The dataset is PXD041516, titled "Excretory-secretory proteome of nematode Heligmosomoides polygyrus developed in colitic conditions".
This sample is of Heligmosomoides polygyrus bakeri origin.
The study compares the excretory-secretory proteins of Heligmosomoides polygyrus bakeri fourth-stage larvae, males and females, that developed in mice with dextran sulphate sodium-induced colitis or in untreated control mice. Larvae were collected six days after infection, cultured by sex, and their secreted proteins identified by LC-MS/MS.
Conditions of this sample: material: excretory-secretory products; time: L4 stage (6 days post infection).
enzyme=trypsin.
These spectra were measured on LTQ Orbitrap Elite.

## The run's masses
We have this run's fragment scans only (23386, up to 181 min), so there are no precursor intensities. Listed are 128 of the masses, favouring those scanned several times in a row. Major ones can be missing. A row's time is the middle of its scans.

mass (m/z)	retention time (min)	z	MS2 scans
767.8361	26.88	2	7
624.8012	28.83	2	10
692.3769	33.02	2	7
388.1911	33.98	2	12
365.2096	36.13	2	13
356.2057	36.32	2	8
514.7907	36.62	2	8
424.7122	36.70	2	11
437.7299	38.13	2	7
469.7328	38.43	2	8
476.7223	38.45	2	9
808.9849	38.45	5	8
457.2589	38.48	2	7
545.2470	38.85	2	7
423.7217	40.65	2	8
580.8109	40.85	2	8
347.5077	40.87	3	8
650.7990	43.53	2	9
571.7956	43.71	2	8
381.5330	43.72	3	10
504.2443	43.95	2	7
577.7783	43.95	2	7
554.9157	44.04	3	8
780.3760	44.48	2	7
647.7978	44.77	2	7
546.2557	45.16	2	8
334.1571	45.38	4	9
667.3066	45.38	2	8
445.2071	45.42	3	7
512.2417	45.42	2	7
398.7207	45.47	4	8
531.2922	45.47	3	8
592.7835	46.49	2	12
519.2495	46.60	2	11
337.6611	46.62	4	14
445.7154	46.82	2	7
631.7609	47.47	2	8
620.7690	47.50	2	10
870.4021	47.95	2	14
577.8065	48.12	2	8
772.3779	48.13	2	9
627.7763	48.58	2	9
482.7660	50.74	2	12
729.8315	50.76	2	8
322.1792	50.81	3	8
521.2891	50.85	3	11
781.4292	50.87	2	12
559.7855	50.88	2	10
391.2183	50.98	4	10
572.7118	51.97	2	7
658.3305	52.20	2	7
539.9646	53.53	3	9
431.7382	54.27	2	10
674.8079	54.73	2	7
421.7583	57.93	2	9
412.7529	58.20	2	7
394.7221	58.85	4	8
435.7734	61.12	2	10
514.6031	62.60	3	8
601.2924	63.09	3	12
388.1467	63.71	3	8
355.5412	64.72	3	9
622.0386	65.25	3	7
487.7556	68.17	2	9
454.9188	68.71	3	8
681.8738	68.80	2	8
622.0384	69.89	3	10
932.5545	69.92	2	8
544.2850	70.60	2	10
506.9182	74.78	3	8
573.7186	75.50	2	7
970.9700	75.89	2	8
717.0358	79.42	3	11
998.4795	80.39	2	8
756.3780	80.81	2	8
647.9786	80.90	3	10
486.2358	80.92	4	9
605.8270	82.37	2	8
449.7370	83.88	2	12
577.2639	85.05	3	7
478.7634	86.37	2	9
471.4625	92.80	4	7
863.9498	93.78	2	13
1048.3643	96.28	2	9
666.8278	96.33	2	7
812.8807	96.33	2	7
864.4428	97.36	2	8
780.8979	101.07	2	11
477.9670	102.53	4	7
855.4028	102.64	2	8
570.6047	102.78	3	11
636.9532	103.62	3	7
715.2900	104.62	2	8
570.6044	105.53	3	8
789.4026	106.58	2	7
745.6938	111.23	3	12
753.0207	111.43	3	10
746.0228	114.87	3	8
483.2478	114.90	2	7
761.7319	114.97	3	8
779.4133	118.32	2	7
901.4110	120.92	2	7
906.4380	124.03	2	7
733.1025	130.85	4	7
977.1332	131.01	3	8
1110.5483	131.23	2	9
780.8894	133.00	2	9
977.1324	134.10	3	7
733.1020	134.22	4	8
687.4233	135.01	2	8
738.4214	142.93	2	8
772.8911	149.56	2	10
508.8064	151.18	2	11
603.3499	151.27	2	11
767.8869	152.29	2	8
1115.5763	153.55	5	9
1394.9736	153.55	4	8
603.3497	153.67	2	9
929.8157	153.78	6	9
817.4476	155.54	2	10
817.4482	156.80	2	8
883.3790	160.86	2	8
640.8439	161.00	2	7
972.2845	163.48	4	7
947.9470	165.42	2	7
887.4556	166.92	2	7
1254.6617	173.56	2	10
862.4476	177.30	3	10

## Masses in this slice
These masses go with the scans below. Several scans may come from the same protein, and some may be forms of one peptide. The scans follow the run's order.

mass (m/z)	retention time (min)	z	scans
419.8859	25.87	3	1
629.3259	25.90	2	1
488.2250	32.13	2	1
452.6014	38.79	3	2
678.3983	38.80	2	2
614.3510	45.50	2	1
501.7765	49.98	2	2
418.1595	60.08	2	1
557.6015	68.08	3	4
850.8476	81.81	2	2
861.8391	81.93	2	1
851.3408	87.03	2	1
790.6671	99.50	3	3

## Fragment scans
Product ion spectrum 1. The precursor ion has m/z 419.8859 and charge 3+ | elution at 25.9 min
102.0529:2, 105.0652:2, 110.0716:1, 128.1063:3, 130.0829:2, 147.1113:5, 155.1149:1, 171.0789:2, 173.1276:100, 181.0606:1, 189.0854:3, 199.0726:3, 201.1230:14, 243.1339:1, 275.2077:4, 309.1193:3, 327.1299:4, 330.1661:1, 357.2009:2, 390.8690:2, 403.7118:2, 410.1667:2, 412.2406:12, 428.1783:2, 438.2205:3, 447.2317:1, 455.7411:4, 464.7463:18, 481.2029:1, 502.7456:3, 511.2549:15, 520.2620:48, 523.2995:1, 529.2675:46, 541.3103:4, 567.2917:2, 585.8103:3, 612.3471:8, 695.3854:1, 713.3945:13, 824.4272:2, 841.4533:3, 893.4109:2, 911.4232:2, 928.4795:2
Proposed peptide: SIESQTAEHKK (confidence 0.99)
Matched peaks: 147.1113 (y1), 275.2077 (y2), 541.3103 (y4), 612.3471 (y5), 713.3945 (y6), 357.2009 (y6++), 841.4533 (y7), 928.4795 (y8), 464.7463 (y8++), 529.2675 (y9++), 585.8103 (y10++), 201.1230 (b2), 330.1661 (b3), 523.2995 (y4-H2O), 695.3854 (y6-H2O), 824.4272 (y7-NH3), 455.7411 (y8-H2O++), 520.2620 (y9-H2O++), 173.1276 (a2), 243.1339 (internal IE), 110.0716 (imm. H)

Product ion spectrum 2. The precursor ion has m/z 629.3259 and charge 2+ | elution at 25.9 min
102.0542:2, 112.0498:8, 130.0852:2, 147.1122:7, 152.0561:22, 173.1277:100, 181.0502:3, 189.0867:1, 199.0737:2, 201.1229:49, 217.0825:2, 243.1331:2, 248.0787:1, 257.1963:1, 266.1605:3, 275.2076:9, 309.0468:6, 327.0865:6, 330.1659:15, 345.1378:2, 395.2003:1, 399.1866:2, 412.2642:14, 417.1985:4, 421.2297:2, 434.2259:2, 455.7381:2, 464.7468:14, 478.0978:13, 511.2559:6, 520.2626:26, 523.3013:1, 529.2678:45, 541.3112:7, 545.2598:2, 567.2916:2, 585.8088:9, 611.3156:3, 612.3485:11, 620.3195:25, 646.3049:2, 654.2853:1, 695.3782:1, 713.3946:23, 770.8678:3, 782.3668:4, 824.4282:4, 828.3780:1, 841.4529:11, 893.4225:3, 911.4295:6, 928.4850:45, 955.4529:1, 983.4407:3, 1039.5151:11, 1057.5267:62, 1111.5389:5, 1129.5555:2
The same neutral mass as scan 1, in a different charge state and at about the same time. Shared peaks include that scan's y4, y5, y6, y7, y8, y8++, y9++ and y10++.
Proposed peptide: SIESQTAEHKK (confidence 0.99)
Matched peaks: 147.1122 (y1), 275.2076 (y2), 412.2642 (y3), 541.3112 (y4), 612.3485 (y5), 713.3946 (y6), 841.4529 (y7), 421.2297 (y7++), 928.4850 (y8), 464.7468 (y8++), 1057.5267 (y9), 529.2678 (y9++), 585.8088 (y10++), 201.1229 (b2), 330.1659 (b3), 417.1985 (b4), 545.2598 (b5), 646.3049 (b6), 983.4407 (b9), 1111.5389 (b10), 130.0852 (y1-NH3), 257.1963 (y2-H2O), 523.3013 (y4-H2O), 695.3782 (y6-H2O), 824.4282 (y7-NH3), 455.7381 (y8-H2O++), 1039.5151 (y9-H2O), 520.2626 (y9-H2O++), 399.1866 (b4-H2O), 828.3780 (b8-H2O), 173.1277 (a2), 955.4529 (a9), 620.3195 (precursor-H2O++), 189.0867 (internal ES-CO), 217.0825 (internal ES), 243.1331 (internal IE), 266.1605 (internal HK), 345.1378 (internal ESQ), 102.0542 (imm. E)

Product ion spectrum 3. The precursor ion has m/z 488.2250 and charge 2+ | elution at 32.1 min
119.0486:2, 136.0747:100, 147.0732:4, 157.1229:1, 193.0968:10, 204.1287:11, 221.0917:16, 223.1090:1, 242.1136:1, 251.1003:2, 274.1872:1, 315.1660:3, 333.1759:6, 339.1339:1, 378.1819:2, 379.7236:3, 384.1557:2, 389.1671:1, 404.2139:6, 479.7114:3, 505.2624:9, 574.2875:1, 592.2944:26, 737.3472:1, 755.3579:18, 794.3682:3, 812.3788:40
Proposed peptide: YGYSTAEGK (confidence 0.99)
Matched peaks: 333.1759 (y3), 404.2139 (y4), 505.2624 (y5), 592.2944 (y6), 755.3579 (y7), 378.1819 (y7++), 812.3788 (y8), 221.0917 (b2), 384.1557 (b3), 315.1660 (y3-H2O), 574.2875 (y6-H2O), 737.3472 (y7-H2O), 794.3682 (y8-H2O), 193.0968 (a2), 479.7114 (precursor-NH3++), 223.1090 (internal YS-CO), 251.1003 (internal YS), 389.1671 (internal STAE), 136.0747 (imm. Y)

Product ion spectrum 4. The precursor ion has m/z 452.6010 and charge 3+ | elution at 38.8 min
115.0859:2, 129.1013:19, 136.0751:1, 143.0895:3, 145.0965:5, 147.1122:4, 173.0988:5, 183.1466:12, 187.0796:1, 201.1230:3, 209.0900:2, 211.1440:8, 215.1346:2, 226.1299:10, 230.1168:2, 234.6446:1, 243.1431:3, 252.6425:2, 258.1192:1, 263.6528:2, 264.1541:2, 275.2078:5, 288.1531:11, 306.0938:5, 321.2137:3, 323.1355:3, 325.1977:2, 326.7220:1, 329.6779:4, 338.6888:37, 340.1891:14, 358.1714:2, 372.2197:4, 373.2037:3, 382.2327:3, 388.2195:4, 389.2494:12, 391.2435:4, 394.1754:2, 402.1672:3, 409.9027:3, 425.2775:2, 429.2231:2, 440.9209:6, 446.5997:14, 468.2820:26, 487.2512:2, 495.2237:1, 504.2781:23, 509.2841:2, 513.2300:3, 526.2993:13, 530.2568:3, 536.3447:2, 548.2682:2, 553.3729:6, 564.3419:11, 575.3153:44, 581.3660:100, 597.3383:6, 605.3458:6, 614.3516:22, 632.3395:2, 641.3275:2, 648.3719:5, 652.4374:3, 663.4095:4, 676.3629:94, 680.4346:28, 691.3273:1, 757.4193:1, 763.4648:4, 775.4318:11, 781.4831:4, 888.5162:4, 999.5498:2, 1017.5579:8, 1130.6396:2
Proposed peptide: KPIELVTADNKK (confidence 0.99)
Matched peaks: 147.1122 (y1), 275.2078 (y2), 389.2494 (y3), 504.2781 (y4), 252.6425 (y4++), 575.3153 (y5), 676.3629 (y6), 338.6888 (y6++), 775.4318 (y7), 388.2195 (y7++), 888.5162 (y8), 1017.5579 (y9), 509.2841 (y9++), 1130.6396 (y10), 614.3516 (y11++), 409.9027 (y11+++), 468.2820 (b4), 234.6446 (b4++), 581.3660 (b5), 680.4346 (b6), 781.4831 (b7), 391.2435 (b7++), 605.3458 (b11++), 129.1013 (y1-H2O), 487.2512 (y4-NH3), 329.6779 (y6-H2O++), 757.4193 (y7-H2O), 999.5498 (y9-H2O), 226.1299 (b4-NH3++), 564.3419 (b5-NH3), 663.4095 (b6-NH3), 763.4648 (b7-H2O), 553.3729 (a5), 652.4374 (a6), 446.5997 (precursor-H2O+++), 201.1230 (internal VT), 211.1440 (internal PI), 243.1431 (internal NK), 340.1891 (internal PIE), 358.1714 (internal DNK)

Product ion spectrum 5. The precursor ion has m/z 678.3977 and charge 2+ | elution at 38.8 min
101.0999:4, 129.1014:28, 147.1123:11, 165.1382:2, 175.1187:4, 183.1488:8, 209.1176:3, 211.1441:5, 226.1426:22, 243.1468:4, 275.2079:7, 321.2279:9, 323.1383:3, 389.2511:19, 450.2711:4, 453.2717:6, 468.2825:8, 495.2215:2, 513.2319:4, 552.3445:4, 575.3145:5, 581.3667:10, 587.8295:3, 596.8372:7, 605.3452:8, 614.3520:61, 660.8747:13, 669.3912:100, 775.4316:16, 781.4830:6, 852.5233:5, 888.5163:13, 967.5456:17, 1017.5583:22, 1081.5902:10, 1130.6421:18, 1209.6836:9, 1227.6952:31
The same neutral mass as scan 4, in a different charge state and at about the same time. Shared peaks include scan 4's y2, y3, y5, y7, y8, y9, y10 and y11++.
Proposed peptide: KPIELVTADNKK (confidence 0.99)
Matched peaks: 147.1123 (y1), 275.2079 (y2), 389.2511 (y3), 575.3145 (y5), 775.4316 (y7), 888.5163 (y8), 1017.5583 (y9), 1130.6421 (y10), 1227.6952 (y11), 614.3520 (y11++), 468.2825 (b4), 581.3667 (b5), 781.4830 (b7), 852.5233 (b8), 967.5456 (b9), 1081.5902 (b10), 1209.6836 (b11), 605.3452 (b11++), 129.1014 (y1-H2O), 321.2279 (b3-H2O), 450.2711 (b4-H2O), 596.8372 (b11-NH3++), 669.3912 (precursor-H2O++), 183.1488 (internal PI-CO), 211.1441 (internal PI), 243.1468 (internal NK), 453.2717 (internal PIEL)

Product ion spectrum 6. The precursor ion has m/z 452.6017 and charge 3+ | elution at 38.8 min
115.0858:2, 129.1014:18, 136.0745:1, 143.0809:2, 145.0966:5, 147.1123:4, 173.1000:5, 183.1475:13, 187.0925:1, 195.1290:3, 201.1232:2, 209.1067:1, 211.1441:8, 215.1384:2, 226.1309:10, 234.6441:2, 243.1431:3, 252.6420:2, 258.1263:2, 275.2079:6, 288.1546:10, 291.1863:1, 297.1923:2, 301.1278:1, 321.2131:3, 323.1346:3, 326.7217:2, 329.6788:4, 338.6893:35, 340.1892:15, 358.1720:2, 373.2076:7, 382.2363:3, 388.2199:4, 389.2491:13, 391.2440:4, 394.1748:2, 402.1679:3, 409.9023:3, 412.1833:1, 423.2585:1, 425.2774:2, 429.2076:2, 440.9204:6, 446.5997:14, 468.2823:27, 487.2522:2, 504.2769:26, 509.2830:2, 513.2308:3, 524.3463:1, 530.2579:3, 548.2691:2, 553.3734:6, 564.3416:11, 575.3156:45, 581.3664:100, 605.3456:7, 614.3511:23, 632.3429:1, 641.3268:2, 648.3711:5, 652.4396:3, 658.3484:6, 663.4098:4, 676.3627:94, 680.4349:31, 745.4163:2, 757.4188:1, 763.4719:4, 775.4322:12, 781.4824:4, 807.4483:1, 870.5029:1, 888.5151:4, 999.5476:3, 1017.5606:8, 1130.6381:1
The same precursor as scan 4 and at about the same time. The peaks in common include that scan's y7, y7++, y8, y9, y9++, y10, y11++ and y11+++.
Proposed peptide: KPIELVTADNKK (confidence 0.99)
Matched peaks: 147.1123 (y1), 275.2079 (y2), 389.2491 (y3), 195.1290 (y3++), 504.2769 (y4), 252.6420 (y4++), 575.3156 (y5), 676.3627 (y6), 775.4322 (y7), 388.2199 (y7++), 888.5151 (y8), 1017.5606 (y9), 509.2830 (y9++), 1130.6381 (y10), 614.3511 (y11++), 409.9023 (y11+++), 468.2823 (b4), 234.6441 (b4++), 581.3664 (b5), 291.1863 (b5++), 680.4349 (b6), 781.4824 (b7), 391.2440 (b7++), 605.3456 (b11++), 129.1014 (y1-H2O), 487.2522 (y4-NH3), 658.3484 (y6-H2O), 329.6788 (y6-H2O++), 757.4188 (y7-H2O), 870.5029 (y8-H2O), 999.5476 (y9-H2O), 226.1309 (b4-NH3++), 564.3416 (b5-NH3), 663.4098 (b6-NH3), 763.4719 (b7-H2O), 382.2363 (b7-H2O++), 553.3734 (a5), 652.4396 (a6), 446.5997 (precursor-H2O+++), 183.1475 (internal PI-CO), 201.1232 (internal VT), 211.1441 (internal PI), 243.1431 (internal NK), 340.1892 (internal PIE), 358.1720 (internal DNK), 429.2076 (internal ADNK)

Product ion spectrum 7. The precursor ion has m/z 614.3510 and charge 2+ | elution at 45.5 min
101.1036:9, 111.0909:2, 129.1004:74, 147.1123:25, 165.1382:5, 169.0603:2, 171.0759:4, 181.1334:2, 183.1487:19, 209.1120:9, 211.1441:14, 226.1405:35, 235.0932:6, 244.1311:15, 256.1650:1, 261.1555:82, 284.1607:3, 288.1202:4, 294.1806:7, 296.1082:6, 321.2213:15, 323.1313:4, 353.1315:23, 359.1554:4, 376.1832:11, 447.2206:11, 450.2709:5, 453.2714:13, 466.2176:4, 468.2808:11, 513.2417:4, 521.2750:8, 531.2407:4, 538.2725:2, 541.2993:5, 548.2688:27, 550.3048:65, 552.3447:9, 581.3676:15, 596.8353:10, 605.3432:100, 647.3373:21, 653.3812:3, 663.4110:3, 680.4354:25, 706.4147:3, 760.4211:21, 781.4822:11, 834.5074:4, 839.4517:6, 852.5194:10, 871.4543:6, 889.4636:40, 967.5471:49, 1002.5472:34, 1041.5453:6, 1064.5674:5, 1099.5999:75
Relative to scan 5, this peptide measures about 128.09 Da lighter. Recurring here: scan 5's b4, b5, b7, b8, b9 and y1. Moved by the same mass, divided by the ion's charge: scan 5's b11++ to 541.2993 (b10++ here), y3 to 261.1555 (y2 here), y5 to 447.2206 (y4 here), y7 to 647.3373 (y6 here), y8 to 760.4211 (y7 here).
Proposed peptide: KPIELVTADNK (confidence 0.99)
Matched peaks: 147.1123 (y1), 261.1555 (y2), 376.1832 (y3), 447.2206 (y4), 548.2688 (y5), 647.3373 (y6), 760.4211 (y7), 889.4636 (y8), 1002.5472 (y9), 1099.5999 (y10), 550.3048 (y10++), 468.2808 (b4), 581.3676 (b5), 680.4354 (b6), 781.4822 (b7), 852.5194 (b8), 967.5471 (b9), 541.2993 (b10++), 244.1311 (y2-NH3), 359.1554 (y3-NH3), 531.2407 (y5-NH3), 871.4543 (y8-H2O), 450.2709 (b4-H2O), 663.4110 (b6-NH3), 834.5074 (b8-H2O), 1064.5674 (b10-NH3), 605.3432 (precursor-H2O++), 183.1487 (internal PI-CO), 211.1441 (internal PI), 288.1202 (internal TAD), 453.2714 (internal PIEL)

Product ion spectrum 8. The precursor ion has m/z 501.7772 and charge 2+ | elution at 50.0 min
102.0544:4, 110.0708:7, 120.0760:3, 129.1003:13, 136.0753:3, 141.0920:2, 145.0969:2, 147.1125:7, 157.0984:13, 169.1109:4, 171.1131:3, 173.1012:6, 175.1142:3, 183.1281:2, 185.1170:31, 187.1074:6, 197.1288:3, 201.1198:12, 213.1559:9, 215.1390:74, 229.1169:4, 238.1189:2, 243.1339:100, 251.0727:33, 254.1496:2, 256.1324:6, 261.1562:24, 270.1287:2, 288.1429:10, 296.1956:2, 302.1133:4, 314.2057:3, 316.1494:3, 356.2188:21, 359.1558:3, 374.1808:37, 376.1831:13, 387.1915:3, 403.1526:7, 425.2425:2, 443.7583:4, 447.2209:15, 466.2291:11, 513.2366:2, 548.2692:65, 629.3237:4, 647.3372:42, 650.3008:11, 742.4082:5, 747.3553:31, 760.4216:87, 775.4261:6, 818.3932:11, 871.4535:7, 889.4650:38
Relative to scan 7, this peptide measures about 225.15 Da lighter. Shared peaks include scan 7's y1, y2, y3, y4, y5, y6, y7 and y8. Moved by the same mass: scan 7's b4 to 243.1339 (b2 here), b5 to 356.2188 (b3 here).
Proposed peptide: IELVTADNK (confidence 0.99)
Matched peaks: 147.1125 (y1), 261.1562 (y2), 376.1831 (y3), 447.2209 (y4), 548.2692 (y5), 647.3372 (y6), 760.4216 (y7), 889.4650 (y8), 243.1339 (b2), 356.2188 (b3), 359.1558 (y3-NH3), 629.3237 (y6-H2O), 871.4535 (y8-H2O), 215.1390 (a2), 296.1956 (internal LVT-H2O), 314.2057 (internal LVT), 387.1915 (internal VTAD), 102.0544 (imm. E)

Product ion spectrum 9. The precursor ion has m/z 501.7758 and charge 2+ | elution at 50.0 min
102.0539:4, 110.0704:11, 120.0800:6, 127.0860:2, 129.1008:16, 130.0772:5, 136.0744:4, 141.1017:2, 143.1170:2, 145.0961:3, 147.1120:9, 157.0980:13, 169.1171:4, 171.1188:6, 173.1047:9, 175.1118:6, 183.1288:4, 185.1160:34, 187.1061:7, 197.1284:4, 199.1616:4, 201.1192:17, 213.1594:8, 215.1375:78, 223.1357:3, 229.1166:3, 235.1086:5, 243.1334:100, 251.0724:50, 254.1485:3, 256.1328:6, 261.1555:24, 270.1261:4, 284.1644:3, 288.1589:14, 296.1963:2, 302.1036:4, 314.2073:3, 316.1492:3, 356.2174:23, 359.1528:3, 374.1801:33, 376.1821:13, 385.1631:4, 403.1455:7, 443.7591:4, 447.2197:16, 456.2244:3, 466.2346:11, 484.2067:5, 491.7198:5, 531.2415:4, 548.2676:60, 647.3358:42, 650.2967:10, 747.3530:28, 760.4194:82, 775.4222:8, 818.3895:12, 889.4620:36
The same precursor as scan 8 and at about the same time. Recurring here: scan 8's y1, y2, y3, y4, y5, y6, y7 and y8.
Proposed peptide: IELVTADNK (confidence 0.99)
Matched peaks: 147.1120 (y1), 261.1555 (y2), 376.1821 (y3), 447.2197 (y4), 548.2676 (y5), 647.3358 (y6), 760.4194 (y7), 889.4620 (y8), 243.1334 (b2), 356.2174 (b3), 129.1008 (y1-H2O), 359.1528 (y3-NH3), 531.2415 (y5-NH3), 215.1375 (a2), 213.1594 (internal LV), 296.1963 (internal LVT-H2O), 314.2073 (internal LVT), 102.0539 (imm. E)

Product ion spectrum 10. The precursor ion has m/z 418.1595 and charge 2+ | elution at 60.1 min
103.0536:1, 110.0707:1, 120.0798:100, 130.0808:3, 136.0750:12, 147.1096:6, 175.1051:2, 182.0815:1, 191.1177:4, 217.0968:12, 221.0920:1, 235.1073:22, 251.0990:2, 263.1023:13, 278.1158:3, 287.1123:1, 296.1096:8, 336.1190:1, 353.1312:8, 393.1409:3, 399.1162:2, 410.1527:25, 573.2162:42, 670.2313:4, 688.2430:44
Proposed peptide: FDYGGC[Methylthio]K (confidence 0.99)
Matched peaks: 296.1096 (y2), 353.1312 (y3), 410.1527 (y4), 573.2162 (y5), 287.1123 (y5++), 688.2430 (y6), 263.1023 (b2), 670.2313 (y6-H2O), 235.1073 (a2), 221.0920 (internal YG), 278.1158 (internal YGG), 336.1190 (internal DYG), 393.1409 (internal DYGG), 120.0798 (imm. F), 136.0750 (imm. Y)

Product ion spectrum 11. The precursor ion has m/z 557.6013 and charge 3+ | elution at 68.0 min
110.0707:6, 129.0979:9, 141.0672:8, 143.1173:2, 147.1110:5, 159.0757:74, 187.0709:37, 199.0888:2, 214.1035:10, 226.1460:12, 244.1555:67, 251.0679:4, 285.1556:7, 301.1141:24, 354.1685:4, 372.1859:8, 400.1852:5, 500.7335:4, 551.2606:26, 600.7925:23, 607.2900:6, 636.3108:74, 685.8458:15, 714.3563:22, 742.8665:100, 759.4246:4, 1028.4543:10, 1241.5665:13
Proposed peptide: DAGGVAVGFRPNC[Methylthio]HPK (confidence 0.90)
Matched peaks: 147.1110 (y1), 551.2606 (y9++), 600.7925 (y10++), 636.3108 (y11++), 685.8458 (y12++), 714.3563 (y13++), 742.8665 (y14++), 187.0709 (b2), 301.1141 (b4), 400.1852 (b5), 159.0757 (a2), 372.1859 (a5), 285.1556 (internal AGGV), 110.0707 (imm. H)

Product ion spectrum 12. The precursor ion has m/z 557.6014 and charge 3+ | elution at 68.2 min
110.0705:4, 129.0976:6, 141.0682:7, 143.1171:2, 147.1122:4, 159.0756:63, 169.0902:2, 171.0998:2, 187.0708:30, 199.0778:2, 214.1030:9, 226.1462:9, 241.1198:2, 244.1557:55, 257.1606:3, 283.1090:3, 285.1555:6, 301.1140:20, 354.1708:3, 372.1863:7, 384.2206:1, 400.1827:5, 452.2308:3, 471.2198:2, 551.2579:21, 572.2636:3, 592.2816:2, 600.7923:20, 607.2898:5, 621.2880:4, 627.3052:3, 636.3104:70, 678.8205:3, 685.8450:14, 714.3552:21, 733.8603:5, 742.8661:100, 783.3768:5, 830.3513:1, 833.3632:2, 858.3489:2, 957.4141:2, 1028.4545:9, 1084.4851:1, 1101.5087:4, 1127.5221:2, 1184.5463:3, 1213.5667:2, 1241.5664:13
The same precursor as scan 11 and at about the same time. Recurring here: that scan's b5, y1, y9++, y10++, y11++, y12++, y13++ and y14++.
Proposed peptide: DAGGVAVGFRPNC[Methylthio]HPK (confidence 0.99)
Matched peaks: 147.1122 (y1), 1101.5087 (y9), 551.2579 (y9++), 600.7923 (y10++), 636.3104 (y11++), 685.8450 (y12++), 714.3552 (y13++), 742.8661 (y14++), 187.0708 (b2), 301.1140 (b4), 400.1827 (b5), 471.2198 (b6), 627.3052 (b8), 1084.4851 (y9-NH3), 592.2816 (y10-NH3++), 159.0756 (a2), 372.1863 (a5), 285.1555 (internal AGGV), 110.0705 (imm. H)

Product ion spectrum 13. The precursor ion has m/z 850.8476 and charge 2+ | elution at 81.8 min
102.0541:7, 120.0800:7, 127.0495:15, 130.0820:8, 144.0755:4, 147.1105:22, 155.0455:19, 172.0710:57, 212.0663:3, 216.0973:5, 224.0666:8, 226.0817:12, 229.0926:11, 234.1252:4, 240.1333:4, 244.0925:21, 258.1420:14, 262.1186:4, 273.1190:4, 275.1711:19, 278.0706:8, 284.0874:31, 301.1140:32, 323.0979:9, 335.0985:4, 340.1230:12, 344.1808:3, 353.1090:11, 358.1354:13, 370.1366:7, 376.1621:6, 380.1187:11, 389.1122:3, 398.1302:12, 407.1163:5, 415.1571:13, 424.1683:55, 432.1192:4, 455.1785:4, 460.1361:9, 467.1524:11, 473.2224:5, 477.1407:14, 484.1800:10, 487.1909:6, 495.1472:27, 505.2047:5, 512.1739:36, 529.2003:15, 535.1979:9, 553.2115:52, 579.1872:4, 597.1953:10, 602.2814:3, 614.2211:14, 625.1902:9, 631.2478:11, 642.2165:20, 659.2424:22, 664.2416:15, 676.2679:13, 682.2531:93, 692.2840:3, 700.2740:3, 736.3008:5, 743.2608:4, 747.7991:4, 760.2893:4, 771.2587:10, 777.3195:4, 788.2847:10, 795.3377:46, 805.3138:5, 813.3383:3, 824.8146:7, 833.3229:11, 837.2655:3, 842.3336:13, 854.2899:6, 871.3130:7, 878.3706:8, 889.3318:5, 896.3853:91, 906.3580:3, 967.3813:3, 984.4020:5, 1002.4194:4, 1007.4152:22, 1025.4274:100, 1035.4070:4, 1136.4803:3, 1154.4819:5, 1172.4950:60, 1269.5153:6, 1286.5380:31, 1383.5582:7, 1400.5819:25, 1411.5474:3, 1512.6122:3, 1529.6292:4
Proposed peptide: GNENNFETIEEC[Methylthio]QK (confidence 0.99)
Matched peaks: 147.1105 (y1), 275.1711 (y2), 424.1683 (y3), 553.2115 (y4), 682.2531 (y5), 795.3377 (y6), 896.3853 (y7), 1025.4274 (y8), 1172.4950 (y9), 1286.5380 (y10), 1400.5819 (y11), 1529.6292 (y12), 172.0710 (b2), 301.1140 (b3), 415.1571 (b4), 529.2003 (b5), 676.2679 (b6), 805.3138 (b7), 906.3580 (b8), 258.1420 (y2-NH3), 535.1979 (y4-H2O), 664.2416 (y5-H2O), 777.3195 (y6-H2O), 878.3706 (y7-H2O), 1007.4152 (y8-H2O), 1154.4819 (y9-H2O), 1269.5153 (y10-NH3), 1383.5582 (y11-NH3), 692.2840 (y11-NH3++), 813.3383 (y13-H2O++), 155.0455 (b2-NH3), 284.0874 (b3-NH3), 398.1302 (b4-NH3), 512.1739 (b5-NH3), 659.2424 (b6-NH3), 788.2847 (b7-NH3), 889.3318 (b8-NH3), 1002.4194 (b9-NH3), 144.0755 (a2), 273.1190 (a3), 842.3336 (precursor-NH3++), 216.0973 (internal NE-CO), 226.0817 (internal NE-H2O), 229.0926 (internal NN), 234.1252 (internal NF-CO), 244.0925 (internal NE), 262.1186 (internal NF), 340.1230 (internal NEN-H2O), 344.1808 (internal ETI), 358.1354 (internal NEN), 376.1621 (internal NNF), 473.2224 (internal ETIE), 505.2047 (internal ENNF), 102.0541 (imm. E), 120.0800 (imm. F)

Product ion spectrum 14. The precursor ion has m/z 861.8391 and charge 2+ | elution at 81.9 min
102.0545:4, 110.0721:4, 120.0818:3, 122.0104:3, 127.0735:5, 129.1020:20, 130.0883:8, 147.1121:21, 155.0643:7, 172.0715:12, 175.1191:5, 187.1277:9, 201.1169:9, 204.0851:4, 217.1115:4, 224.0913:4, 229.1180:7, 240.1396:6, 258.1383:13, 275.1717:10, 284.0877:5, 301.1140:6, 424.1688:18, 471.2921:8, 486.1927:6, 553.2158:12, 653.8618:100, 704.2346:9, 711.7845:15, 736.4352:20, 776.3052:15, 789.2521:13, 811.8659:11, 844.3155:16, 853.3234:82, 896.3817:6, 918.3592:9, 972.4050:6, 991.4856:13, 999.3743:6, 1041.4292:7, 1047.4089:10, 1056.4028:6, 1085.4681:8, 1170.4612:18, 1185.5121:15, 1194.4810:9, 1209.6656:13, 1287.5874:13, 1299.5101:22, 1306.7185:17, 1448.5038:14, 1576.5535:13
Against scan 13, the neutral mass is about 21.98 Da heavier. Recurring here: that scan's b2, b3, y1, y2, y3 and y4. Shifted by that mass: that scan's y5 to 704.2346, y7 to 918.3592, y8 to 1047.4089, y9 to 1194.4810.
Proposed peptide: GNENNFETIEEC[Methylthio]QK and a sodium ion in place of a proton (+21.982 Da), position not fixed by the fragments (confidence 0.90)
Matched peaks: 147.1121 (y1), 275.1717 (y2), 424.1688 (y3), 553.2158 (y4), 704.2346 (y5), 918.3592 (y7), 1047.4089 (y8), 1194.4810 (y9), 711.7845 (y11++), 776.3052 (y12++), 172.0715 (b2), 301.1140 (b3), 1170.4612 (b10), 1299.5101 (b11), 1448.5038 (b12), 1576.5535 (b13), 129.1020 (y1-H2O), 130.0883 (y1-NH3), 284.0877 (b3-NH3), 853.3234 (precursor-NH3++), 102.0545 (imm. E), 120.0818 (imm. F)

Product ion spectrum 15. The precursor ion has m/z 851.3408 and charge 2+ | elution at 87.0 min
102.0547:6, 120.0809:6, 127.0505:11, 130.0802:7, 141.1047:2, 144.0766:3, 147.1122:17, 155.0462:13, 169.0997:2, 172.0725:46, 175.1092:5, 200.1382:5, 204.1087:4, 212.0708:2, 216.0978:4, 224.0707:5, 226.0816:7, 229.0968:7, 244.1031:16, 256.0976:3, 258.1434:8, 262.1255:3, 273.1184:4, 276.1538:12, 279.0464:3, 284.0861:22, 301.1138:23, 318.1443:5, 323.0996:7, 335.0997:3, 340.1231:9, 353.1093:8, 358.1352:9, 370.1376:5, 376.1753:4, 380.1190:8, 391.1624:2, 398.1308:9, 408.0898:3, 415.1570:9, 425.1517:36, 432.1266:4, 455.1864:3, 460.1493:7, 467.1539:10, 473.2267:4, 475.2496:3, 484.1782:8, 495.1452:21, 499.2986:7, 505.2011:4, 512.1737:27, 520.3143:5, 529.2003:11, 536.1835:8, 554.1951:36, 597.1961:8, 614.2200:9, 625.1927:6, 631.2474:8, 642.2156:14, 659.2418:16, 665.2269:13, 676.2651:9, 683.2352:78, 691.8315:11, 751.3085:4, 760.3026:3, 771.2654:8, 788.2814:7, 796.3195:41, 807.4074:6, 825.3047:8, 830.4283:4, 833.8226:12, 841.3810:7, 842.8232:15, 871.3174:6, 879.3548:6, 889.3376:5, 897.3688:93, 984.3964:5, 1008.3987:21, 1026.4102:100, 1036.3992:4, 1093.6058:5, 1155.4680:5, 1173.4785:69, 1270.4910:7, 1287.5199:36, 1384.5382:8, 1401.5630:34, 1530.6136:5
Relative to scan 13, this peptide measures about 0.99 Da heavier. Shared peaks include scan 13's b2, b3, b4, b5, b6 and y1. Moved by the same mass: that scan's y2 to 276.1538, y3 to 425.1517, y4 to 554.1951, y5 to 683.2352, y6 to 796.3195.
Proposed peptide: GNENNFETIEEC[Methylthio]Q[Deamidated]K (confidence 0.99)
Matched peaks: 147.1122 (y1), 276.1538 (y2), 425.1517 (y3), 554.1951 (y4), 683.2352 (y5), 796.3195 (y6), 897.3688 (y7), 1026.4102 (y8), 1173.4785 (y9), 1287.5199 (y10), 1401.5630 (y11), 1530.6136 (y12), 172.0725 (b2), 301.1138 (b3), 415.1570 (b4), 529.2003 (b5), 676.2651 (b6), 258.1434 (y2-H2O), 536.1835 (y4-H2O), 665.2269 (y5-H2O), 879.3548 (y7-H2O), 1008.3987 (y8-H2O), 1155.4680 (y9-H2O), 1270.4910 (y10-NH3), 1384.5382 (y11-NH3), 155.0462 (b2-NH3), 284.0861 (b3-NH3), 398.1308 (b4-NH3), 512.1737 (b5-NH3), 659.2418 (b6-NH3), 788.2814 (b7-NH3), 889.3376 (b8-NH3), 144.0766 (a2), 273.1184 (a3), 842.8232 (precursor-NH3++), 279.0464 (internal EC[Methylthio]), 340.1231 (internal NEN-H2O), 358.1352 (internal NEN), 391.1624 (internal NFE), 408.0898 (internal EEC[Methylthio]), 473.2267 (internal ETIE), 505.2011 (internal ENNF), 102.0547 (imm. E), 120.0809 (imm. F)

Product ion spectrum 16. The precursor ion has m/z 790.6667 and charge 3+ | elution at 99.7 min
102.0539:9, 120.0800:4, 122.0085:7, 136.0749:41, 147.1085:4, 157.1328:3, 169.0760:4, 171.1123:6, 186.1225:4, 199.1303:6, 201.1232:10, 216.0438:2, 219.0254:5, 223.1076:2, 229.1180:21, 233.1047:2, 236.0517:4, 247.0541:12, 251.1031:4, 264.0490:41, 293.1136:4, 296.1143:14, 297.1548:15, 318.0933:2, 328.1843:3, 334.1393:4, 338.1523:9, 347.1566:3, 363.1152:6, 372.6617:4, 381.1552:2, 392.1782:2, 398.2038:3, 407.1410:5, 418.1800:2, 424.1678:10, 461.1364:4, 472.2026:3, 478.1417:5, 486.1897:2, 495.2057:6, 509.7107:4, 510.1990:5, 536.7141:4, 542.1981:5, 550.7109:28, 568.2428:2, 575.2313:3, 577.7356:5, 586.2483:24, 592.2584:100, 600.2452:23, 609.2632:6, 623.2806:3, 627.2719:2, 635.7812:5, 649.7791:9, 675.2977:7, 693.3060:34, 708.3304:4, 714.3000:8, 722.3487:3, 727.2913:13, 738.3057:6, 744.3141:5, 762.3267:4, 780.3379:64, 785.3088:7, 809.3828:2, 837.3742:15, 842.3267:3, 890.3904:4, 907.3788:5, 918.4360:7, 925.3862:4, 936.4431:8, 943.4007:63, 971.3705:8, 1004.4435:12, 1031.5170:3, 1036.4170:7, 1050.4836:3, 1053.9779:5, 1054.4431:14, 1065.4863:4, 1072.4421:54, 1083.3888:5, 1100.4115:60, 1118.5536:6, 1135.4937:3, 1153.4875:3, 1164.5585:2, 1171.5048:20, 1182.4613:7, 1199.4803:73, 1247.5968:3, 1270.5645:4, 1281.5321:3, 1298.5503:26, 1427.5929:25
Proposed peptide: C[Methylthio]NVDLGHGEEVVEYSTPAQC[Methylthio]K (confidence 0.99)
Matched peaks: 424.1678 (y3), 495.2057 (y4), 592.2584 (y5), 693.3060 (y6), 347.1566 (y6++), 780.3379 (y7), 943.4007 (y8), 472.2026 (y8++), 1072.4421 (y9), 1171.5048 (y10), 890.3904 (y16++), 1004.4435 (y18++), 1053.9779 (y19++), 264.0490 (b2), 363.1152 (b3), 478.1417 (b4), 785.3088 (b7), 842.3267 (b8), 971.3705 (b9), 486.1897 (b9++), 1100.4115 (b10), 550.7109 (b10++), 1199.4803 (b11), 600.2452 (b11++), 1298.5503 (b12), 649.7791 (b12++), 1427.5929 (b13), 714.3000 (b13++), 407.1410 (y3-NH3), 575.2313 (y5-NH3), 675.2977 (y6-H2O), 338.1523 (y6-H2O++), 762.3267 (y7-H2O), 925.3862 (y8-H2O), 1083.3888 (b10-NH3), 542.1981 (b10-NH3++), 1182.4613 (b11-NH3), 1281.5321 (b12-NH3), 122.0085 (a1), 236.0517 (a2), 171.1123 (internal LG), 201.1232 (internal DL-CO), 223.1076 (internal YS-CO), 229.1180 (internal DL), 251.1031 (internal YS), 293.1136 (internal EY), 297.1548 (internal PAQ), 328.1843 (internal VDL), 398.2038 (internal TPAQ), 102.0539 (imm. E), 136.0749 (imm. Y)

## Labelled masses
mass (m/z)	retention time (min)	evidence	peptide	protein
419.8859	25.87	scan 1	SIESQTAEHKK	EGF-like domain-containing protein (A0A183FUV5)
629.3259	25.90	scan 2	SIESQTAEHKK	EGF-like domain-containing protein (A0A183FUV5)
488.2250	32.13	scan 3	YGYSTAEGK	BPTI/Kunitz inhibitor domain-containing protein (A0A3P8DGB2)
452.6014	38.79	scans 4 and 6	KPIELVTADNKK	EGF-like domain-containing protein (A0A183FUV5)
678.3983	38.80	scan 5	KPIELVTADNKK	EGF-like domain-containing protein (A0A183FUV5)
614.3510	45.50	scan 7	KPIELVTADNK	EGF-like domain-containing protein (A0A183FUV5)
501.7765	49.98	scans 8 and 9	IELVTADNK	EGF-like domain-containing protein (A0A183FUV5)
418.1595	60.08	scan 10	FDYGGC[Methylthio]K	BPTI/Kunitz inhibitor domain-containing protein (A0A3P8DGB2)
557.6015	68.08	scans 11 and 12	DAGGVAVGFRPNC[Methylthio]HPK	EGF-like domain-containing protein (A0A183FUV5)
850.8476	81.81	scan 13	GNENNFETIEEC[Methylthio]QK	BPTI/Kunitz inhibitor domain-containing protein (A0A3P8DGB2)
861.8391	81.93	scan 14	GNENNFETIEEC[Methylthio]QK, carrying a sodium ion in place of a proton (+21.982 Da) at an undetermined site	BPTI/Kunitz inhibitor domain-containing protein (A0A3P8DGB2)
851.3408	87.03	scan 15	GNENNFETIEEC[Methylthio]Q[Deamidated]K	BPTI/Kunitz inhibitor domain-containing protein (A0A3P8DGB2)
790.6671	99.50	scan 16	C[Methylthio]NVDLGHGEEVVEYSTPAQC[Methylthio]K	EGF-like domain-containing protein (A0A183FUV5)

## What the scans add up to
- Scans 1, 2, 4, 5, 6, 7, 8, 9, 11, 12 and 16: 6 peptides of EGF-like domain-containing protein (HPBE_LOCUS12017, A0A183FUV5). These scans cover residues 20-35, 63-74, 101-121 and 123-133 of its 291 residues.
- Scans 3, 10, 13, 14 and 15: 3 peptides of BPTI/Kunitz inhibitor domain-containing protein (HPBE_LOCUS22501, A0A3P8DGB2). These scans cover residues 41-49 and 53-73 of its 76 residues.